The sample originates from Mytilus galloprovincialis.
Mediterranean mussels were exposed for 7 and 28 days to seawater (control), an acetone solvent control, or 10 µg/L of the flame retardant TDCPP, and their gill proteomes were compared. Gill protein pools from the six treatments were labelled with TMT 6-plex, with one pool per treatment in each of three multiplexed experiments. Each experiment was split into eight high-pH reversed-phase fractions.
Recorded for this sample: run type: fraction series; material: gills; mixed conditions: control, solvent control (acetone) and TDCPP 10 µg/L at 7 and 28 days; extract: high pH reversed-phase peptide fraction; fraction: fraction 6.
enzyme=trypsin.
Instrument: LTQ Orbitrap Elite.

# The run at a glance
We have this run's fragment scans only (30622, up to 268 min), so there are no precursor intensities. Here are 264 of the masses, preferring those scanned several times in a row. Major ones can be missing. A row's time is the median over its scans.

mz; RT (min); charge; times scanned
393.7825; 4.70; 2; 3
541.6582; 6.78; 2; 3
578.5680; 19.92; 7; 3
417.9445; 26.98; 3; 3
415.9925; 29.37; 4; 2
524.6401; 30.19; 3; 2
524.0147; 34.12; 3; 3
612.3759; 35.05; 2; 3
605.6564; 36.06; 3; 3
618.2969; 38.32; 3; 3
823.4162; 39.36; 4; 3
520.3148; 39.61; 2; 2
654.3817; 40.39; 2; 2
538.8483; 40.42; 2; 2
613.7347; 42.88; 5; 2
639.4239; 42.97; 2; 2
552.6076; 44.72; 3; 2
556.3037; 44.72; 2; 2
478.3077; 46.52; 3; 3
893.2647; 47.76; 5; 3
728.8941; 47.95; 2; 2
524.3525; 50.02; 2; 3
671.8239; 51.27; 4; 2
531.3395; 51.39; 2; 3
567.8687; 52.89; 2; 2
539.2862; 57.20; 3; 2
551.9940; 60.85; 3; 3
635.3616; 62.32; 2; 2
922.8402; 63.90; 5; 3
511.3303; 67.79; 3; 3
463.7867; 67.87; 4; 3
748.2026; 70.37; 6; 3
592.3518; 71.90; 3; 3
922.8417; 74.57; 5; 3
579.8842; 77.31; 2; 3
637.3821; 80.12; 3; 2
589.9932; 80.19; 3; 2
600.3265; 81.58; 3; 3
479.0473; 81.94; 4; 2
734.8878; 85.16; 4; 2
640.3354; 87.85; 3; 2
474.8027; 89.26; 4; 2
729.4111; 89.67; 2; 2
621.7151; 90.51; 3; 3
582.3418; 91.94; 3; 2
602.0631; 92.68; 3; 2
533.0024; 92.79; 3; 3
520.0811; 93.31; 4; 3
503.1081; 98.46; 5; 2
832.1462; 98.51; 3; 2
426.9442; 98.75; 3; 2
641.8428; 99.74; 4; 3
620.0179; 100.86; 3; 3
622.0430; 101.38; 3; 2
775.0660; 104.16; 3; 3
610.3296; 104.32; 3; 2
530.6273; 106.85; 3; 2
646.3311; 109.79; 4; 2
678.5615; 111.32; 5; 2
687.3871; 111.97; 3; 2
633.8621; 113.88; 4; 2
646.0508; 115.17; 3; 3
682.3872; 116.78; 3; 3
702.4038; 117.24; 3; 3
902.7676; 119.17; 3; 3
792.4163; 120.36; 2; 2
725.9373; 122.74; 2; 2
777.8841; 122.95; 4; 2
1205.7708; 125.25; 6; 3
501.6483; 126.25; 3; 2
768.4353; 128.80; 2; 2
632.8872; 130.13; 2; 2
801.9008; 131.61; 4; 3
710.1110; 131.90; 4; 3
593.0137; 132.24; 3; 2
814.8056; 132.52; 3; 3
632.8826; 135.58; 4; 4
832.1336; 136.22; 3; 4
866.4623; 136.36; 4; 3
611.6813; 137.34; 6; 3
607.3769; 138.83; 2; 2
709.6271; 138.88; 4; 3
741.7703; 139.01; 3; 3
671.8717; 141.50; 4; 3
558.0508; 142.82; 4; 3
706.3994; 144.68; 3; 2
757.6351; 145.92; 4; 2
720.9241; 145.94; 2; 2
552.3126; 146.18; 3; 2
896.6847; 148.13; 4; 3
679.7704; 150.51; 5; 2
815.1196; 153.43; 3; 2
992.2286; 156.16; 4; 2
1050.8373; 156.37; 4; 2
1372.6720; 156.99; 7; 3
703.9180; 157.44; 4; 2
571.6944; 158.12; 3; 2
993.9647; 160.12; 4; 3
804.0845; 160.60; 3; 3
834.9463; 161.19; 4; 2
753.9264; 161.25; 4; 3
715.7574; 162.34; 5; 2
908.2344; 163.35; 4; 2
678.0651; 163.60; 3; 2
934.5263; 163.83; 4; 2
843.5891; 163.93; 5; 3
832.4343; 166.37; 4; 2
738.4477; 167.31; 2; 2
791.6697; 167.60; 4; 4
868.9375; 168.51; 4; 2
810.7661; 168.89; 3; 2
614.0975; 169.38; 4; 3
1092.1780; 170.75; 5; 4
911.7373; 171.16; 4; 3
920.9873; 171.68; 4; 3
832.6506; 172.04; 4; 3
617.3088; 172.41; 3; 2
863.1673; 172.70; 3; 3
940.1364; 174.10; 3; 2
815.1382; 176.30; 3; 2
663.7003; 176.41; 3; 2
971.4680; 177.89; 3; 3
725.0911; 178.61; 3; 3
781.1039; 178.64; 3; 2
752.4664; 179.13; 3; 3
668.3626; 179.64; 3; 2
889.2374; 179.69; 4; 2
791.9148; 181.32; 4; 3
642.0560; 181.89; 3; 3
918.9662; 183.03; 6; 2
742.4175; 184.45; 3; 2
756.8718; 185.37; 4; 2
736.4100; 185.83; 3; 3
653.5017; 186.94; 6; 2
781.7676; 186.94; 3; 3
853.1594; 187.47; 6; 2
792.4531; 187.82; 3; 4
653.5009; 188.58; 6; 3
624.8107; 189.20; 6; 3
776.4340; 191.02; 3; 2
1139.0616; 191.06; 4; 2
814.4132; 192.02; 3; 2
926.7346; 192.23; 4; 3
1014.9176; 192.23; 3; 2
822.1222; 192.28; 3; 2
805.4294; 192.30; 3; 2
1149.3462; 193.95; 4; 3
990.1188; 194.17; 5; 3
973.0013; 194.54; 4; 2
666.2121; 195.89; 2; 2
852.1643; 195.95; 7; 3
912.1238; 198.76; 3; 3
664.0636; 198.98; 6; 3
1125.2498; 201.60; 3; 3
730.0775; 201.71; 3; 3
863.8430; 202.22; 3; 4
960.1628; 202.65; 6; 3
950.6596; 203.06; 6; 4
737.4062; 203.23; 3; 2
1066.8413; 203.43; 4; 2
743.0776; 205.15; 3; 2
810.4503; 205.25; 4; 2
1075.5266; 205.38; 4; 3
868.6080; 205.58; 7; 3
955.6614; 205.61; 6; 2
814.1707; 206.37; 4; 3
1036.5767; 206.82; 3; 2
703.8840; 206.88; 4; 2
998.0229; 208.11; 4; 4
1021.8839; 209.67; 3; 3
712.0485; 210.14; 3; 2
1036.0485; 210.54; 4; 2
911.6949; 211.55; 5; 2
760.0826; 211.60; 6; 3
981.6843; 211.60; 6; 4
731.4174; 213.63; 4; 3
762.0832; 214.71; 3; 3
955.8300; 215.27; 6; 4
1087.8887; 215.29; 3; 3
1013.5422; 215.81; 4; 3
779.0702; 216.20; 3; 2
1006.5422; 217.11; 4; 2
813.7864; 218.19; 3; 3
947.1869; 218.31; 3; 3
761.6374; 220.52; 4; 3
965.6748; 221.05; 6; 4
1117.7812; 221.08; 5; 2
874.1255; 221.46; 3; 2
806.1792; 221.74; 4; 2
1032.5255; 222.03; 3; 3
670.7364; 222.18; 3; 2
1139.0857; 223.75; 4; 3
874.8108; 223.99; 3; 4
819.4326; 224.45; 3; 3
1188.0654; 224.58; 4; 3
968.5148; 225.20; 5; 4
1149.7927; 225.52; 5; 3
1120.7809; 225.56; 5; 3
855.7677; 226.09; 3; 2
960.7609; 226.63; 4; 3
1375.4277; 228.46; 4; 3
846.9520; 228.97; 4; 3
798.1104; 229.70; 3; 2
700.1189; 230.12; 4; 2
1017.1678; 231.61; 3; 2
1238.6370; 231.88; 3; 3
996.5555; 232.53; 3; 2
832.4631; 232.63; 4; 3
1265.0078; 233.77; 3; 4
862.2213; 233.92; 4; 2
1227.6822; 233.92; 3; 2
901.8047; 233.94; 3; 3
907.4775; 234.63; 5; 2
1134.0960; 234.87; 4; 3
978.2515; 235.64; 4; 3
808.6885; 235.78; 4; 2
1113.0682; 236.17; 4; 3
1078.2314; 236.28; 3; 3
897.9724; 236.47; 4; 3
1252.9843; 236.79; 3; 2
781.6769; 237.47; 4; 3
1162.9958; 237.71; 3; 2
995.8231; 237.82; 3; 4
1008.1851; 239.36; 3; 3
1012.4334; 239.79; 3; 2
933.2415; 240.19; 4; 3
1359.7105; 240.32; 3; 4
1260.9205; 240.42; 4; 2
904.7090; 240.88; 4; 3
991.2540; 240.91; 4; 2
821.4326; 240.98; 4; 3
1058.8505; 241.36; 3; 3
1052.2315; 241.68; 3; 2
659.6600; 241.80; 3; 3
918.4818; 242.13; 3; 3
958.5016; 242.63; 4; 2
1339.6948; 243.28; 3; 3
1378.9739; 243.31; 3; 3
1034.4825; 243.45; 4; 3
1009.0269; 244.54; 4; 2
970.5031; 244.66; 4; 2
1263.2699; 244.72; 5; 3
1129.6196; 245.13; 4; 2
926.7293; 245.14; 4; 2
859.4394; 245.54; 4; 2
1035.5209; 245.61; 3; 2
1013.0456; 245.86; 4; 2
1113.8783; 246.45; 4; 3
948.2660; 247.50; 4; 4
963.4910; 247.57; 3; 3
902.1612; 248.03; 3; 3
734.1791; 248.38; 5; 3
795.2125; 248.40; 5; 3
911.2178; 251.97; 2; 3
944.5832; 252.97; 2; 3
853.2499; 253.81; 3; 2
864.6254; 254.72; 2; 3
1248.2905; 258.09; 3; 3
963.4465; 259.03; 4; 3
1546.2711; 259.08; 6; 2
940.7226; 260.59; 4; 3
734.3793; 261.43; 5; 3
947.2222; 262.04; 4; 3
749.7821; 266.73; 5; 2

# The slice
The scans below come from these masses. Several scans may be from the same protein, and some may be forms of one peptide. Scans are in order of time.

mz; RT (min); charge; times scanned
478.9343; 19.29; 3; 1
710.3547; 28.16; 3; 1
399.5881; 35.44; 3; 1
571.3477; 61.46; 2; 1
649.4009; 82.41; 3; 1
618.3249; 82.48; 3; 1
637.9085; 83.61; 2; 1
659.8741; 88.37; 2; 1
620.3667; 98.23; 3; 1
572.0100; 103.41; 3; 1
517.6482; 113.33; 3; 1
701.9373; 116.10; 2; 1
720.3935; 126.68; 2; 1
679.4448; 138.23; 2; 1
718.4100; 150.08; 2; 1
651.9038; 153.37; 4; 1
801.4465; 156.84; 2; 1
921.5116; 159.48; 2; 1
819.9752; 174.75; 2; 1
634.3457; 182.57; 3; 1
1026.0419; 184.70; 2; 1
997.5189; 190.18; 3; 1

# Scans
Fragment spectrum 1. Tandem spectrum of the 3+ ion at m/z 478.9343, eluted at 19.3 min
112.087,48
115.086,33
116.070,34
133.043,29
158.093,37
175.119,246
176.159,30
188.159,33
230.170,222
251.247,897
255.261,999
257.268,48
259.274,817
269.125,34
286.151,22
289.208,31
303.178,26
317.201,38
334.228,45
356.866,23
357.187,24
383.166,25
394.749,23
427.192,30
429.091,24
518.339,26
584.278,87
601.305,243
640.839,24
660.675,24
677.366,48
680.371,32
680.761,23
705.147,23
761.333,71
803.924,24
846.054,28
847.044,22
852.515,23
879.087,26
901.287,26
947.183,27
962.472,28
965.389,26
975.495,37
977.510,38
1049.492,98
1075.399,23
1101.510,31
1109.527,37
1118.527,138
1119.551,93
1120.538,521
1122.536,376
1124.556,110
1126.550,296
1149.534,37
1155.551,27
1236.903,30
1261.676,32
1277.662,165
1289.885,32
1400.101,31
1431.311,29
Fragment matches: nothing assigned
Proposed peptide: unidentified

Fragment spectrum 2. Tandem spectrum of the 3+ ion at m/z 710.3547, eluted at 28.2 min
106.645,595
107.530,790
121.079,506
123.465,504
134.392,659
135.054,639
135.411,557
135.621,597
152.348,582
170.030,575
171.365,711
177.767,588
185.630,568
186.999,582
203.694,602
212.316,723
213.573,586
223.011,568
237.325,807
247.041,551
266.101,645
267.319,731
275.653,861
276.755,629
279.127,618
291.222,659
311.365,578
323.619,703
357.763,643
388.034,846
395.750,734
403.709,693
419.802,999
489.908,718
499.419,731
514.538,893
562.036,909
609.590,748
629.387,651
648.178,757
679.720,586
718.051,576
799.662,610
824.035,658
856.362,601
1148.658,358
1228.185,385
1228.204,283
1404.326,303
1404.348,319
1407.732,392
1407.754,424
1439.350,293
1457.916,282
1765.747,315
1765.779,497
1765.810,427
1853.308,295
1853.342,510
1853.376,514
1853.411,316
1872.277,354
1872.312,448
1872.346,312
Fragment matches: nothing assigned
Proposed peptide: unassigned

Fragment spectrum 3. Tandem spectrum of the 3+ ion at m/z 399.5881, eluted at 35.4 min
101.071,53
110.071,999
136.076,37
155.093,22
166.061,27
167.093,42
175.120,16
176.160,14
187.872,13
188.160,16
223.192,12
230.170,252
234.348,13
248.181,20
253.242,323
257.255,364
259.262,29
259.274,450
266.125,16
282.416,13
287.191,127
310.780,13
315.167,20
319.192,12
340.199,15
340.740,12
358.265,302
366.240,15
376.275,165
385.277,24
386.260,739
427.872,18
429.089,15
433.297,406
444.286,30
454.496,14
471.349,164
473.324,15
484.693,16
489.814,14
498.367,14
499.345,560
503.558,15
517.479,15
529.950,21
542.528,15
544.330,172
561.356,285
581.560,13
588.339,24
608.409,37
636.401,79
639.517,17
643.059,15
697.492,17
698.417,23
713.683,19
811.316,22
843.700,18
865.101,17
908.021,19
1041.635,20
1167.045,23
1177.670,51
Fragment matches:
- 376.28: y1+
- 433.30: y2+
- 561.36: y3+
- 698.42: y4+
- 287.19: b1+
- 386.26: b2+
- 499.35: b3+
- 636.40: b4+
- 544.33: y3-NH3+
- 358.27: a2+
- 471.35: a3+
- 608.41: a4+
- 266.13: int. HQ
- 101.07: Q immonium
- 110.07: H immonium
- 230.17: cleaved tag
Proposed peptide: (tmt)-GVIHQGK(tmt), probability 0.99
Protein: Bifunctional lysine-specific demethylase and histidyl-hydroxylase (MGAL_10B082839, A0A8B6CV46)

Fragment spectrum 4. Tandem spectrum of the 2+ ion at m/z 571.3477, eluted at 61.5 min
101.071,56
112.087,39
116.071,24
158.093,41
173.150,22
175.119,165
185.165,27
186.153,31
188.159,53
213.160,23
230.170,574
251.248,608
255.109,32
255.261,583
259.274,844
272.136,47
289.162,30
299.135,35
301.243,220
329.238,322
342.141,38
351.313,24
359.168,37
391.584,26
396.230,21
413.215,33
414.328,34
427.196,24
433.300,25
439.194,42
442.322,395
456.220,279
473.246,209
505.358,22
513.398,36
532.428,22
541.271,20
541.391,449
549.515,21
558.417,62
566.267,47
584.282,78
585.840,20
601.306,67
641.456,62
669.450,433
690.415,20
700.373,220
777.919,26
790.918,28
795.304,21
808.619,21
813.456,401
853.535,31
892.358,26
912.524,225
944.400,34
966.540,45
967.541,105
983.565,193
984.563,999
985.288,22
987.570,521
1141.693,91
Fragment matches:
- 175.12: y1+
- 289.16: y2+
- 473.25: y4+
- 601.31: y5+
- 700.37: y6+
- 813.46: y7+
- 329.24: b1+
- 442.32: b2+
- 541.39: b3+
- 669.45: b4+
- 853.54: b6+
- 158.09: y1-NH3+
- 272.14: y2-NH3+
- 359.17: y3-NH3+
- 456.22: y4-NH3+
- 584.28: y5-NH3+
- 301.24: a1+
- 414.33: a2+
- 513.40: a3+
- 641.46: a4+
- 1141.69: precursor+
- 299.14: int. PSN
- 427.20: int. QPSN
- 101.07: Q immonium
- 112.09: R-NH3 immonium
- 230.17: cleaved tag
Proposed peptide: (tmt)-VIVQPSNR, probability 0.99
Protein: Alpha-aminoadipic semialdehyde synthase (MGAL_10B066586, A0A8B6BGG4)

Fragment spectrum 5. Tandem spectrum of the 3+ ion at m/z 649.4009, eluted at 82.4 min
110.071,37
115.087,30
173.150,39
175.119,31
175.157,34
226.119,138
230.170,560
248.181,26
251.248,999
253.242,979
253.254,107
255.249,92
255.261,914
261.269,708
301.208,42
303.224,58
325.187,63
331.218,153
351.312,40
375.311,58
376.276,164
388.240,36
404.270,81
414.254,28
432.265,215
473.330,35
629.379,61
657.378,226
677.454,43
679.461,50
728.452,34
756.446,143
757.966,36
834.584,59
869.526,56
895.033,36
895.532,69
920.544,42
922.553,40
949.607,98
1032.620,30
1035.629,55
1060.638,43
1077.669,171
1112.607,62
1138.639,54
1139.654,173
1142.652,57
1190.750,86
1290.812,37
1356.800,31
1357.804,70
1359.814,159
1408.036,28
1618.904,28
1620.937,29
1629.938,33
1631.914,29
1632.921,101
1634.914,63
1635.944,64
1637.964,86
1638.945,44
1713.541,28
Fragment matches:
- 376.28: y1+
- 834.58: y3+
- 949.61: y4+
- 1077.67: y5+
- 1190.75: y6+
- 757.97: y9++
- 331.22: b1+
- 432.27: b2+
- 657.38: b4+
- 756.45: b5+
- 869.53: b6+
- 1112.61: b8+
- 1060.64: y5-NH3+
- 414.25: b2-H2O+
- 303.22: a1+
- 404.27: a2+
- 629.38: a4+
- 728.45: a5+
- 325.19: int. PQV
- 230.17: cleaved tag
Proposed peptide: (tmt)-TTPQVIQDTK(tmt)K(tmt), probability 0.99
Protein: Uncharacterized protein (MGAL_10B055727, A0A8B6DMB9)

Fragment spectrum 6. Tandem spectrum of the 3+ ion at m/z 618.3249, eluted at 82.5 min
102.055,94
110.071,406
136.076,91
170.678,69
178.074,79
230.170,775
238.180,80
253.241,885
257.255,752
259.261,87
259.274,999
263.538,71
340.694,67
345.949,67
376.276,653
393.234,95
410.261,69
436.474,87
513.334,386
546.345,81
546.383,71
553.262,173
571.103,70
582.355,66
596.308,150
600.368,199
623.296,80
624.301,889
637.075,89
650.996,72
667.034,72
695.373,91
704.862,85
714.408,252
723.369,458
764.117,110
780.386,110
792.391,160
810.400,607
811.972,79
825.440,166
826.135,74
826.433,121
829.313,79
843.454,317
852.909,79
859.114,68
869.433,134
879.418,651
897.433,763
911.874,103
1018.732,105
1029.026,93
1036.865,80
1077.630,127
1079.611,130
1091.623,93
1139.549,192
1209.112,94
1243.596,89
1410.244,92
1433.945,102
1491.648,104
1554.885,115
Fragment matches:
- 376.28: y1+
- 513.33: y2+
- 600.37: y3+
- 714.41: y4+
- 843.45: y5+
- 393.23: b1+
- 553.26: b2+
- 624.30: b3+
- 723.37: b4+
- 810.40: b5+
- 897.43: b6+
- 1139.55: b8+
- 582.36: y3-H2O+
- 825.44: y5-H2O+
- 826.43: y5-NH3+
- 792.39: b5-H2O+
- 879.42: b6-H2O+
- 596.31: a3+
- 695.37: a4+
- 869.43: a6+
- 102.06: E immonium
- 110.07: H immonium
- 136.08: Y immonium
- 230.17: cleaved tag
Proposed peptide: (tmt)-YC(cam)AVSSIENSHK(tmt), probability 0.99
Protein: WD repeat-containing protein 63 (MGAL_10B057139, A0A8B6FPZ4)

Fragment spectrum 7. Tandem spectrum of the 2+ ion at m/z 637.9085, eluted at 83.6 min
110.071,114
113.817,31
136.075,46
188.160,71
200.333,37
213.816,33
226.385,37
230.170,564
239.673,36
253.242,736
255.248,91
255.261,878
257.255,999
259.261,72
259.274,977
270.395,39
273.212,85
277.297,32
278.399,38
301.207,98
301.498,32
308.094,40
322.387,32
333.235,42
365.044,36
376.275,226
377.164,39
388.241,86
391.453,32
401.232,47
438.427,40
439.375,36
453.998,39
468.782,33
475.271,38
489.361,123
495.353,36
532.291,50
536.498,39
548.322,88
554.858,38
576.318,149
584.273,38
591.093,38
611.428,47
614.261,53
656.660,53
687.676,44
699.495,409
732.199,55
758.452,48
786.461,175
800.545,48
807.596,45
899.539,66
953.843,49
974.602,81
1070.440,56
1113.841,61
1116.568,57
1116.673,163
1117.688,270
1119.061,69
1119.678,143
Fragment matches:
- 376.28: y1+
- 489.36: y2+
- 699.50: y4+
- 800.55: y5+
- 974.60: y7+
- 301.21: b1+
- 388.24: b2+
- 475.27: b3+
- 576.32: b4+
- 786.46: b6+
- 899.54: b7+
- 273.21: a1+
- 548.32: a4+
- 230.17: cleaved tag
Proposed peptide: (tmt)-ASSTPIIK(tmt), probability 0.99
Protein: Bifunctional lysine-specific demethylase and histidyl-hydroxylase (MGAL_10B082839, A0A8B6CV46)

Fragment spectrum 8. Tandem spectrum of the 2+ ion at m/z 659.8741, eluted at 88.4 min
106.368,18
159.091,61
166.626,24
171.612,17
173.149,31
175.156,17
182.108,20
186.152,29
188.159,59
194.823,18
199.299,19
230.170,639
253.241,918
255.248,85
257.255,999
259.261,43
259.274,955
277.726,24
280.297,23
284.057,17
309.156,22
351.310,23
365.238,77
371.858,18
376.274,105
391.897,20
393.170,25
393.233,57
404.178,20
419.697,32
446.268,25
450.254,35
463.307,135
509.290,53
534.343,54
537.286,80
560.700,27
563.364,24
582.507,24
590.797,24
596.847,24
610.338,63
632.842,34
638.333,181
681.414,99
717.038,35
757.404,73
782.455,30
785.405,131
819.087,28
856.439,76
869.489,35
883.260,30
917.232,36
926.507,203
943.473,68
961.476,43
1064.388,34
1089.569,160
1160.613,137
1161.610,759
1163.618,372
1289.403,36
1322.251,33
Fragment matches:
- 376.27: y1+
- 463.31: y2+
- 534.34: y3+
- 681.41: y4+
- 782.46: y5+
- 869.49: y6+
- 926.51: y7+
- 393.23: b1+
- 450.25: b2+
- 537.29: b3+
- 638.33: b4+
- 785.41: b5+
- 856.44: b6+
- 943.47: b7+
- 365.24: a1+
- 509.29: a3+
- 610.34: a4+
- 757.40: a5+
- 230.17: cleaved tag
Proposed peptide: (tmt)-YGSTFASK(tmt), probability 0.99
Protein: Alpha-aminoadipic semialdehyde synthase (MGAL_10B066586, A0A8B6BGG4)

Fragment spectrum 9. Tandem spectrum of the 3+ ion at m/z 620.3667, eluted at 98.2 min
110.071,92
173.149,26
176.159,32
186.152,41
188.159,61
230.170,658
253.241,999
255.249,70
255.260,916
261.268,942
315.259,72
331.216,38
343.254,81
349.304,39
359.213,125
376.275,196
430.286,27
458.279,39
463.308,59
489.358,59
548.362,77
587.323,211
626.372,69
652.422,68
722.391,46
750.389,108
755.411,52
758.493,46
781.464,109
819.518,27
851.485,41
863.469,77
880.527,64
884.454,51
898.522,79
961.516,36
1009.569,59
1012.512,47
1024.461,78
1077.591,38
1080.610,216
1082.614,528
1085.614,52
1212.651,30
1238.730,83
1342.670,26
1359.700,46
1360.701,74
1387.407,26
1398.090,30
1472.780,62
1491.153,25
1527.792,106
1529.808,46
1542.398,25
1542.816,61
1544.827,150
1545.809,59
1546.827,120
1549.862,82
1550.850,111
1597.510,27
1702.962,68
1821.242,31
Fragment matches:
- 376.28: y1+
- 463.31: y2+
- 626.37: y3+
- 755.41: y4+
- 884.45: y5+
- 1012.51: y6+
- 343.25: b1+
- 315.26: a1+
- 230.17: cleaved tag
Proposed peptide: (tmt)-IFK(tmt)QEEYSK(tmt), probability 0.90
Protein: CCDC81 HU domain-containing protein (MGAL_10B040399, A0A8B6F1W6)

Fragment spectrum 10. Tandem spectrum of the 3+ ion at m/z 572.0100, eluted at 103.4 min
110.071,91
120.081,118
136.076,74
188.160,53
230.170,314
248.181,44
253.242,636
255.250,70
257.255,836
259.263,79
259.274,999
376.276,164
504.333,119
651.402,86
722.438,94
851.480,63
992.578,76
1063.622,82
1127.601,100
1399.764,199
Fragment matches:
- 376.28: y1+
- 504.33: y2+
- 651.40: y3+
- 722.44: y4+
- 851.48: y5+
- 1127.60: y7+
- 992.58: b4+
- 1063.62: b5+
- 120.08: F immonium
- 230.17: cleaved tag
Proposed peptide: (tmt)-K(tmt)FEEAFQK(tmt), probability 0.99
Protein: Multifunctional protein CAD (MGAL_10B027327, A0A8B6FPV1)

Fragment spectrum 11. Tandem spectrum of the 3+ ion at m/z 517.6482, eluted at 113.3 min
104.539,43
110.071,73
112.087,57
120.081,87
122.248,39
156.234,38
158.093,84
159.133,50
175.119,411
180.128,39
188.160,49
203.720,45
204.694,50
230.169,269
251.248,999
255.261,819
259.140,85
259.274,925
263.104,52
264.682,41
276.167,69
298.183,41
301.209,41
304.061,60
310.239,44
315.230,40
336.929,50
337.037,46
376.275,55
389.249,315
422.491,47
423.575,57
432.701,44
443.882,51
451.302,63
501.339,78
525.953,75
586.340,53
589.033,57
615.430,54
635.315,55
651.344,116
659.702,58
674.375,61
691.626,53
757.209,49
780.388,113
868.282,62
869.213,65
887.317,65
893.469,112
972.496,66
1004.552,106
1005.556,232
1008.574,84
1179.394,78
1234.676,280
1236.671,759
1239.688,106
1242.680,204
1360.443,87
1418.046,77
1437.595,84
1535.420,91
Fragment matches:
- 175.12: y1+
- 276.17: y2+
- 389.25: y3+
- 651.34: y5+
- 780.39: y6+
- 893.47: y7+
- 301.21: b1+
- 158.09: y1-NH3+
- 259.14: y2-NH3+
- 112.09: R-NH3 immonium
- 120.08: F immonium
- 230.17: cleaved tag
Proposed peptide: (tmt)-AK(tmt)LEFDLTR, probability 0.99
Protein: Calponin-homology (CH) domain-containing protein (MGAL_10B049291, A0A8B6DES3)

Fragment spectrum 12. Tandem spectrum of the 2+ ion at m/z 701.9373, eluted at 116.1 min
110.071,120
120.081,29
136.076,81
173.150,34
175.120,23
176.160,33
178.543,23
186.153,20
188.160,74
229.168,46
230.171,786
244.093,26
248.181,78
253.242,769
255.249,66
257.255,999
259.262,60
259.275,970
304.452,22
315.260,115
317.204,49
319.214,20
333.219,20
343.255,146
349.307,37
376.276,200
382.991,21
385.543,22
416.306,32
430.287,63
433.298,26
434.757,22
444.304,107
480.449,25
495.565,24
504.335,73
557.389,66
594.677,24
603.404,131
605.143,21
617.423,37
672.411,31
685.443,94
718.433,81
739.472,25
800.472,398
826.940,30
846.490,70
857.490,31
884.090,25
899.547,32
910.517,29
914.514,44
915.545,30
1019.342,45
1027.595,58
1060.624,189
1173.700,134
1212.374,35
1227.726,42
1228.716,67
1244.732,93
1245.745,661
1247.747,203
Fragment matches:
- 376.28: y1+
- 504.34: y2+
- 603.40: y3+
- 718.43: y4+
- 846.49: y5+
- 1060.62: y7+
- 343.26: b1+
- 444.30: b2+
- 557.39: b3+
- 685.44: b4+
- 800.47: b5+
- 899.55: b6+
- 1027.60: b7+
- 315.26: a1+
- 416.31: a2+
- 230.17: cleaved tag
Proposed peptide: (tmt)-LTLQDVQK(tmt), probability 0.99
Protein: CAP-Gly domain-containing linker protein 1 (MGAL_10B010417, A0A8B6HH45)

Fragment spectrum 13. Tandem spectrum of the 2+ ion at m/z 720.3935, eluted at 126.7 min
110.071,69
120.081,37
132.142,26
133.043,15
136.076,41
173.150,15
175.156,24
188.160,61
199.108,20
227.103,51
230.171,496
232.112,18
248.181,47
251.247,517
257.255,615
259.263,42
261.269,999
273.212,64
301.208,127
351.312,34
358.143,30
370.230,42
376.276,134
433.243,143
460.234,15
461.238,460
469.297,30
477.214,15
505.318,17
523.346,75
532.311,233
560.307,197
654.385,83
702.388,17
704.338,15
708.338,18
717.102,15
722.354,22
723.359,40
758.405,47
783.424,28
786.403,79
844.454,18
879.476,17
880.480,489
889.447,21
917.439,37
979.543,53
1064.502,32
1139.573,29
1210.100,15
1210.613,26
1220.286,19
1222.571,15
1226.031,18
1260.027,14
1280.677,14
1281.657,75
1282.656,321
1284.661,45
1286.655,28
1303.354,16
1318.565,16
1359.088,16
Fragment matches:
- 376.28: y1+
- 523.35: y2+
- 654.39: y3+
- 783.42: y4+
- 880.48: y5+
- 979.54: y6+
- 1139.57: y7+
- 301.21: b1+
- 461.24: b2+
- 560.31: b3+
- 786.40: b5+
- 917.44: b6+
- 1064.50: b7+
- 273.21: a1+
- 433.24: a2+
- 532.31: a3+
- 758.41: a5+
- 889.45: a6+
- 358.14: int. PEM
- 120.08: F immonium
- 133.04: C(cam) immonium
- 230.17: cleaved tag
Proposed peptide: (tmt)-AC(cam)VPEMFK(tmt), probability 0.99
Protein: Metalloendopeptidase (MGAL_10B042361, A0A8B6EHX6)

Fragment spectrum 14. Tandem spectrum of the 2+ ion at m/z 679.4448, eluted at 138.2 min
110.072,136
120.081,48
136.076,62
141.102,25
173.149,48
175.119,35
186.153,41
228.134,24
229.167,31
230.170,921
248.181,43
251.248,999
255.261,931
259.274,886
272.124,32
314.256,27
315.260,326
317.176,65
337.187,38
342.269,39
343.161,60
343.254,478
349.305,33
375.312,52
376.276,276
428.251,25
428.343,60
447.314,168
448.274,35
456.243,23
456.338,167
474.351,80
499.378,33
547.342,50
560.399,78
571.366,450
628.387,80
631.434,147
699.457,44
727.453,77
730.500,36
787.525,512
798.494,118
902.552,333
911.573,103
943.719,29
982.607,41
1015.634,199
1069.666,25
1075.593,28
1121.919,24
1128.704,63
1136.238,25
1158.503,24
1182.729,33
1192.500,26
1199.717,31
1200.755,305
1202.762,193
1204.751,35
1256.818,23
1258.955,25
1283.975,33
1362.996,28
Fragment matches:
- 376.28: y1+
- 447.31: y2+
- 560.40: y3+
- 631.43: y4+
- 730.50: y5+
- 787.53: y6+
- 902.55: y7+
- 1015.63: y8+
- 343.25: b1+
- 456.34: b2+
- 571.37: b3+
- 628.39: b4+
- 727.45: b5+
- 798.49: b6+
- 911.57: b7+
- 982.61: b8+
- 315.26: a1+
- 428.34: a2+
- 699.46: a5+
- 228.13: int. GVA
- 272.12: int. N(deam)GV
- 343.16: int. N(deam)GVA
- 230.17: cleaved tag
Proposed peptide: (tmt)-IIN(deam)GVALAK(tmt), probability 0.99
Protein: methenyltetrahydrofolate cyclohydrolase (MGAL_10B068660, A0A8B6ES68)

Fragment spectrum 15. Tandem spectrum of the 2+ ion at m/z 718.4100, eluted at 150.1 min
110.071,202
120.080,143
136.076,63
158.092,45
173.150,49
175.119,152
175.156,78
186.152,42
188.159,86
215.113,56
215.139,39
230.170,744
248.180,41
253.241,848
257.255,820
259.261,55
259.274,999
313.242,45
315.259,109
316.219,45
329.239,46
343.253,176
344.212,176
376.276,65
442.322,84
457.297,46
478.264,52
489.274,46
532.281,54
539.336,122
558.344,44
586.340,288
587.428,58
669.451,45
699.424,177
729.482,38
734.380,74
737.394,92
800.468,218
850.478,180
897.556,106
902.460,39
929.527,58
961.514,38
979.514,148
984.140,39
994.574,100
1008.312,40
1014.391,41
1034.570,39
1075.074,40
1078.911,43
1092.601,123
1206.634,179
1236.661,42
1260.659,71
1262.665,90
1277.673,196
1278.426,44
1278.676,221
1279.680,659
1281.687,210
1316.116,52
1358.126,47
Fragment matches:
- 175.12: y1+
- 489.27: y5+
- 737.39: y7+
- 850.48: y8+
- 979.51: y9+
- 1092.60: y10+
- 344.21: b1+
- 457.30: b2+
- 586.34: b3+
- 699.42: b4+
- 800.47: b5+
- 1034.57: b7+
- 158.09: y1-NH3+
- 215.11: y2-NH3+
- 961.51: y9-H2O+
- 929.53: b6-H2O+
- 316.22: a1+
- 558.34: a3+
- 120.08: F immonium
- 230.17: cleaved tag
Proposed peptide: (tmt)-NLELTFSGIGR, probability 0.99
Protein: CCDC81 HU domain-containing protein (MGAL_10B040399, A0A8B6F1W6)

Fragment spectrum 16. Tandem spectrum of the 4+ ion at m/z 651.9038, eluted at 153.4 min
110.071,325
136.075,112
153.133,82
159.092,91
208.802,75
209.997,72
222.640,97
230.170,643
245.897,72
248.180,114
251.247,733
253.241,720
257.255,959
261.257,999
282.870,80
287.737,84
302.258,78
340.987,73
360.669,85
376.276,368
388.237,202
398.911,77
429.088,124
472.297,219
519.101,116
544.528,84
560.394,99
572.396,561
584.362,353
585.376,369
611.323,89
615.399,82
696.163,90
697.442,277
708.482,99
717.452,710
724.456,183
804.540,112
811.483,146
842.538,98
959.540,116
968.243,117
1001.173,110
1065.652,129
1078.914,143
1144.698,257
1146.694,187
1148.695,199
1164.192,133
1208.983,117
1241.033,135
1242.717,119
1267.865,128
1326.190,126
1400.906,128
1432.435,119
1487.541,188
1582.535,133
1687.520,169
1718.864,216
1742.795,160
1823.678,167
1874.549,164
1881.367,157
Fragment matches:
- 376.28: y1+
- 572.40: y3+
- 585.38: y12+++
- 1144.70: y18++
- 388.24: b2+
- 584.36: b4+
- 697.44: b5+
- 1065.65: b17++
- 230.17: cleaved tag
Proposed peptide: (tmt)-SAPVLPGGLK(tmt)EPSVELPVK(tmt), probability 0.90
Protein: Calponin-homology (CH) domain-containing protein (MGAL_10B049291, A0A8B6DES3)

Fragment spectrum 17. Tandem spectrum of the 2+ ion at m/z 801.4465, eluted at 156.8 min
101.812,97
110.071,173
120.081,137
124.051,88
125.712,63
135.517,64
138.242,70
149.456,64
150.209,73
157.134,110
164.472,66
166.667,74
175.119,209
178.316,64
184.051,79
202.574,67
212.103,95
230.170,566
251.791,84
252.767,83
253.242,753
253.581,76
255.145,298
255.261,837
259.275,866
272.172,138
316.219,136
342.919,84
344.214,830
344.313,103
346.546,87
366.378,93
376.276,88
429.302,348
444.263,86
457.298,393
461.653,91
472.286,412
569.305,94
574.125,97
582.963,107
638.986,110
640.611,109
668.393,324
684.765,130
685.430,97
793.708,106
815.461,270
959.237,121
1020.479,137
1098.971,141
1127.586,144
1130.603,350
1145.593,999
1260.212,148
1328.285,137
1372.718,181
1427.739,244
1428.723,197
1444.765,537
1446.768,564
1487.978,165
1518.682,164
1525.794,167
Fragment matches:
- 175.12: y1+
- 272.17: y2+
- 472.29: y4+
- 1145.59: y10+
- 344.21: b1+
- 457.30: b2+
- 668.39: b4+
- 815.46: b5+
- 1130.60: b8+
- 255.15: y2-NH3+
- 569.31: y5-H2O+
- 1127.59: y10-H2O+
- 316.22: a1+
- 429.30: a2+
- 120.08: F immonium
- 230.17: cleaved tag
Proposed peptide: (tmt)-NLPNFISDVTPR, probability 0.99
Protein: WD repeat-containing protein 63 (MGAL_10B057139, A0A8B6FPZ4)

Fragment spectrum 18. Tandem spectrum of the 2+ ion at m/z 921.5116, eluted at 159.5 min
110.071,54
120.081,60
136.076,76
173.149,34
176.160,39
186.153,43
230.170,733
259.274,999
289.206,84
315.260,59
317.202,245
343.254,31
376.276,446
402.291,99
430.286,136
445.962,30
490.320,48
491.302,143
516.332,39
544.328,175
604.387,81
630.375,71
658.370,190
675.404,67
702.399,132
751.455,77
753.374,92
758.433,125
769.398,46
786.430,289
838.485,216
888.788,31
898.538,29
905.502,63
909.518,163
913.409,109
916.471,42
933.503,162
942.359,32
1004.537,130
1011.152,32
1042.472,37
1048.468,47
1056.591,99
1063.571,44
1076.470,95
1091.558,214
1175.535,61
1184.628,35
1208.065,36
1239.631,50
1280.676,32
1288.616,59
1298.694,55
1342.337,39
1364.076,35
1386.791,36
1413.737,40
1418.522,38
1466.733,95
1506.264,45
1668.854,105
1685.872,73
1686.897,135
Fragment matches:
- 376.28: y1+
- 491.30: y2+
- 604.39: y3+
- 751.46: y4+
- 838.49: y5+
- 909.52: y6+
- 1056.59: y7+
- 1298.69: y9+
- 317.20: b1+
- 430.29: b2+
- 544.33: b3+
- 658.37: b4+
- 786.43: b5+
- 933.50: b6+
- 1004.54: b7+
- 1091.56: b8+
- 1466.73: b11+
- 1280.68: y9-H2O+
- 769.40: b5-NH3+
- 916.47: b6-NH3+
- 289.21: a1+
- 402.29: a2+
- 516.33: a3+
- 630.38: a4+
- 758.43: a5+
- 905.50: a6+
- 1063.57: a8+
- 120.08: F immonium
- 230.17: cleaved tag
Proposed peptide: (tmt)-SLNNQFASFIDK(tmt), probability 0.99
Protein: Keratin, type II cytoskeletal 1 (KRT1, P04264, Homo sapiens) (or a close relative), a common contaminant

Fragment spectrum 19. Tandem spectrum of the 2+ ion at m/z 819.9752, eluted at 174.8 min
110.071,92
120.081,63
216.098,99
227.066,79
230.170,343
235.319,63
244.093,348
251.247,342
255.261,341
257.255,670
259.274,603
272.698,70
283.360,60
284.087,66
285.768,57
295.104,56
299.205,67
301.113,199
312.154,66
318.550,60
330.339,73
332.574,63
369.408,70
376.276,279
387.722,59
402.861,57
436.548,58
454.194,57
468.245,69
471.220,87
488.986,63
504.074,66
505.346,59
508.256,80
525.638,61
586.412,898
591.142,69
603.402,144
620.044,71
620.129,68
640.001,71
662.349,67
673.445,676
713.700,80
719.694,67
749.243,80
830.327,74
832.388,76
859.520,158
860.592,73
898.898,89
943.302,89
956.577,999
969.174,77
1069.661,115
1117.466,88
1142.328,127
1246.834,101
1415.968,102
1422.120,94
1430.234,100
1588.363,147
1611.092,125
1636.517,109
Fragment matches:
- 376.28: y1+
- 586.41: y3+
- 673.45: y4+
- 859.52: y5+
- 956.58: y6+
- 1069.66: y7+
- 244.09: b2+
- 301.11: b3+
- 471.22: b5+
- 227.07: b2-NH3+
- 284.09: b3-NH3+
- 454.19: b5-NH3+
- 216.10: a2+
- 230.17: cleaved tag
Proposed peptide: NEGLGVLPWSPLK(tmt), probability 0.99
Protein: NADP-dependent oxidoreductase domain-containing protein (MGAL_10B038177, A0A8B6GM89)

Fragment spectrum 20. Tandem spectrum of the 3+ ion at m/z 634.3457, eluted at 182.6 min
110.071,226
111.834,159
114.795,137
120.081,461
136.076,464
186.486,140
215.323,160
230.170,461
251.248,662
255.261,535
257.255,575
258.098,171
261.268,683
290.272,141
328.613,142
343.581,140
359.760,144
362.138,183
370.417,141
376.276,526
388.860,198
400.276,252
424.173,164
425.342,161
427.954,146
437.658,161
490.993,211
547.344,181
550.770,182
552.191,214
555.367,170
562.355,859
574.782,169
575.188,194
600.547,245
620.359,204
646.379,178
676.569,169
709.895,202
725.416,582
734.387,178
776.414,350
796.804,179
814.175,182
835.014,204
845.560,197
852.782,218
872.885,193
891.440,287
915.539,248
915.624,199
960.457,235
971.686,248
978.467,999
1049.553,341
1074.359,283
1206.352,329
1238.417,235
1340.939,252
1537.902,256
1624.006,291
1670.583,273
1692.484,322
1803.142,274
Fragment matches:
- 376.28: y1+
- 562.36: y2+
- 725.42: y3+
- 400.28: b2+
- 547.34: b3+
- 776.41: b6+
- 891.44: b7+
- 978.47: b8+
- 960.46: b8-H2O+
- 120.08: F immonium
- 136.08: Y immonium
- 230.17: cleaved tag
Proposed peptide: (tmt)-GLFGGDDSVVYWK(tmt), probability 0.99
Protein: Calponin-homology (CH) domain-containing protein (MGAL_10B049291, A0A8B6DES3)

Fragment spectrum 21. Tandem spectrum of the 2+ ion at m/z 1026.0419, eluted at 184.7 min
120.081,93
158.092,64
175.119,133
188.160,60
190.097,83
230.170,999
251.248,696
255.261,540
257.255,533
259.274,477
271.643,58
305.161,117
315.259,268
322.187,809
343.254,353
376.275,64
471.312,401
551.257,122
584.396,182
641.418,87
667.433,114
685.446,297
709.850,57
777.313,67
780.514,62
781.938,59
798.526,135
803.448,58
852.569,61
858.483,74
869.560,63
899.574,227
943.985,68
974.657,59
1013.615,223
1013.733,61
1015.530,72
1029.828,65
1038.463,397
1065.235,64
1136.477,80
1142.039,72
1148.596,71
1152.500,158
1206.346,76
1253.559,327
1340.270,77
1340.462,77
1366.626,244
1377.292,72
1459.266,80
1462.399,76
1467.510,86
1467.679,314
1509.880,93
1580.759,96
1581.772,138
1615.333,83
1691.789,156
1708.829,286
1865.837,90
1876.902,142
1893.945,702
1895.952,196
Fragment matches:
- 175.12: y1+
- 322.19: y2+
- 551.26: y5+
- 1038.46: y9+
- 1152.50: y10+
- 1253.56: y11+
- 1366.63: y12+
- 1467.68: y13+
- 1580.76: y14+
- 1708.83: y15+
- 343.25: b1+
- 471.31: b2+
- 584.40: b3+
- 685.45: b4+
- 798.53: b5+
- 899.57: b6+
- 1013.62: b7+
- 158.09: y1-NH3+
- 305.16: y2-NH3+
- 777.31: y7-NH3+
- 1691.79: y15-NH3+
- 667.43: b4-H2O+
- 780.51: b5-H2O+
- 315.26: a1+
- 120.08: F immonium
- 230.17: cleaved tag
- 1581.77: y14+ M+1
Proposed peptide: (tmt)-IQLTITNPFNEGGDFR, probability 0.99
Protein: Calponin-homology (CH) domain-containing protein (MGAL_10B049291, A0A8B6DES3)

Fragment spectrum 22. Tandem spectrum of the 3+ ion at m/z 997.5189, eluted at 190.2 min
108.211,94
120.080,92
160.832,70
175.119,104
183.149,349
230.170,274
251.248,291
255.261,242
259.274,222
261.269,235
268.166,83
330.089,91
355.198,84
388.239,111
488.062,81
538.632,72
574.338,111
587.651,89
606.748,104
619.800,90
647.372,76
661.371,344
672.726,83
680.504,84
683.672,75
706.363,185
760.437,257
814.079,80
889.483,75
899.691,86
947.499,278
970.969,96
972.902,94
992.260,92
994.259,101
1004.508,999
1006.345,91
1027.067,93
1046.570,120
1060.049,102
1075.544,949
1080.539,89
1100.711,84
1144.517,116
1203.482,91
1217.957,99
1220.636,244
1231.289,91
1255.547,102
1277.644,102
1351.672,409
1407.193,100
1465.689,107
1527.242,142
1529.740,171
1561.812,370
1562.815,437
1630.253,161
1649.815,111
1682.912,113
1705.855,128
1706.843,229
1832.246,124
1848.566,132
Fragment matches:
- 175.12: y1+
- 706.36: y6+
- 947.50: y8+
- 1046.57: y9+
- 1220.64: y11+
- 1351.67: y12+
- 1561.81: y14+
- 1705.86: y16+
- 388.24: b2+
- 574.34: b4+
- 661.37: b5+
- 760.44: b6+
- 889.48: b7+
- 1004.51: b8+
- 1075.54: b9+
- 268.17: int. PIG
- 355.20: int. PIGS
- 120.08: F immonium
- 230.17: cleaved tag
- 1562.82: y14+ M+1
Proposed peptide: (tmt)-ASVSSVEDAPIGSPIMSSVLQGQFQAR, probability 0.99
Protein: Uncharacterized protein (MGAL_10B055727, A0A8B6DMB9)

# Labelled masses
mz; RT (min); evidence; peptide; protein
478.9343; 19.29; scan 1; unassigned; -
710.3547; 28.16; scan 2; unassigned; -
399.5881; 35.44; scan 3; (tmt)-GVIHQGK(tmt); Bifunctional lysine-specific demethylase and histidyl-hydroxylase (A0A8B6CV46)
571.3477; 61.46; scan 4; (tmt)-VIVQPSNR; Alpha-aminoadipic semialdehyde synthase (A0A8B6BGG4)
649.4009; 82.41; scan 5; (tmt)-TTPQVIQDTK(tmt)K(tmt); Uncharacterized protein (A0A8B6DMB9)
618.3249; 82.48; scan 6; (tmt)-YC(cam)AVSSIENSHK(tmt); WD repeat-containing protein 63 (A0A8B6FPZ4)
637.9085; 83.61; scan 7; (tmt)-ASSTPIIK(tmt); Bifunctional lysine-specific demethylase and histidyl-hydroxylase (A0A8B6CV46)
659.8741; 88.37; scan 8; (tmt)-YGSTFASK(tmt); Alpha-aminoadipic semialdehyde synthase (A0A8B6BGG4)
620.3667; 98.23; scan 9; (tmt)-IFK(tmt)QEEYSK(tmt); CCDC81 HU domain-containing protein (A0A8B6F1W6)
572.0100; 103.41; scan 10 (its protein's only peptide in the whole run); (tmt)-K(tmt)FEEAFQK(tmt); Multifunctional protein CAD (A0A8B6FPV1) (rests on one peptide)
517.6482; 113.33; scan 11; (tmt)-AK(tmt)LEFDLTR; Calponin-homology (CH) domain-containing protein (A0A8B6DES3)
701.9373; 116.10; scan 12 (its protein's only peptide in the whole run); (tmt)-LTLQDVQK(tmt); CAP-Gly domain-containing linker protein 1 (A0A8B6HH45) (rests on one peptide)
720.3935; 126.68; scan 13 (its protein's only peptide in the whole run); (tmt)-AC(cam)VPEMFK(tmt); Metalloendopeptidase (A0A8B6EHX6) (rests on one peptide)
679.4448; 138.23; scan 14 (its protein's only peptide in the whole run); (tmt)-IIN(deam)GVALAK(tmt); methenyltetrahydrofolate cyclohydrolase (A0A8B6ES68) (rests on one peptide)
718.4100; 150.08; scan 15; (tmt)-NLELTFSGIGR; CCDC81 HU domain-containing protein (A0A8B6F1W6)
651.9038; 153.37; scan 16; (tmt)-SAPVLPGGLK(tmt)EPSVELPVK(tmt); Calponin-homology (CH) domain-containing protein (A0A8B6DES3)
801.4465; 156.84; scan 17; (tmt)-NLPNFISDVTPR; WD repeat-containing protein 63 (A0A8B6FPZ4)
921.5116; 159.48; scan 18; (tmt)-SLNNQFASFIDK(tmt); KRT1 of Homo sapiens (or a close relative), a contaminant
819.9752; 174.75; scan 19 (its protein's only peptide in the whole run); NEGLGVLPWSPLK(tmt); NADP-dependent oxidoreductase domain-containing protein (A0A8B6GM89) (rests on one peptide)
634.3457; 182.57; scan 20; (tmt)-GLFGGDDSVVYWK(tmt); Calponin-homology (CH) domain-containing protein (A0A8B6DES3)
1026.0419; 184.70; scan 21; (tmt)-IQLTITNPFNEGGDFR; Calponin-homology (CH) domain-containing protein (A0A8B6DES3)
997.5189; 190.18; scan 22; (tmt)-ASVSSVEDAPIGSPIMSSVLQGQFQAR; Uncharacterized protein (A0A8B6DMB9)

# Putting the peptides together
- Scans 3 and 7: 2 peptides of Bifunctional lysine-specific demethylase and histidyl-hydroxylase (MGAL_10B082839, A0A8B6CV46). These scans cover residues 34-41 and 451-457 of its 869 residues.
- Scans 4 and 8: 2 peptides of Alpha-aminoadipic semialdehyde synthase (MGAL_10B066586, A0A8B6BGG4). These scans cover residues 65-72 and 299-306 of its 943 residues.
- Scans 5 and 22: 2 peptides of Uncharacterized protein (MGAL_10B055727, A0A8B6DMB9). These scans cover residues 63-100 of its 108 residues.
- Scans 6 and 17: 2 peptides of WD repeat-containing protein 63 (MGAL_10B057139, A0A8B6FPZ4). These scans cover residues 351-362 and 541-552 of its 966 residues.
- Scans 9 and 15: 2 peptides of CCDC81 HU domain-containing protein (MGAL_10B040399, A0A8B6F1W6). These scans cover residues 32-42 and 430-438 of its 659 residues.
- Scans 11, 16, 20 and 21: 4 peptides of Calponin-homology (CH) domain-containing protein (MGAL_10B049291, A0A8B6DES3). These scans cover residues 1052-1060, 2003-2018, 2169-2181 and 2290-2308 of its 2784 residues.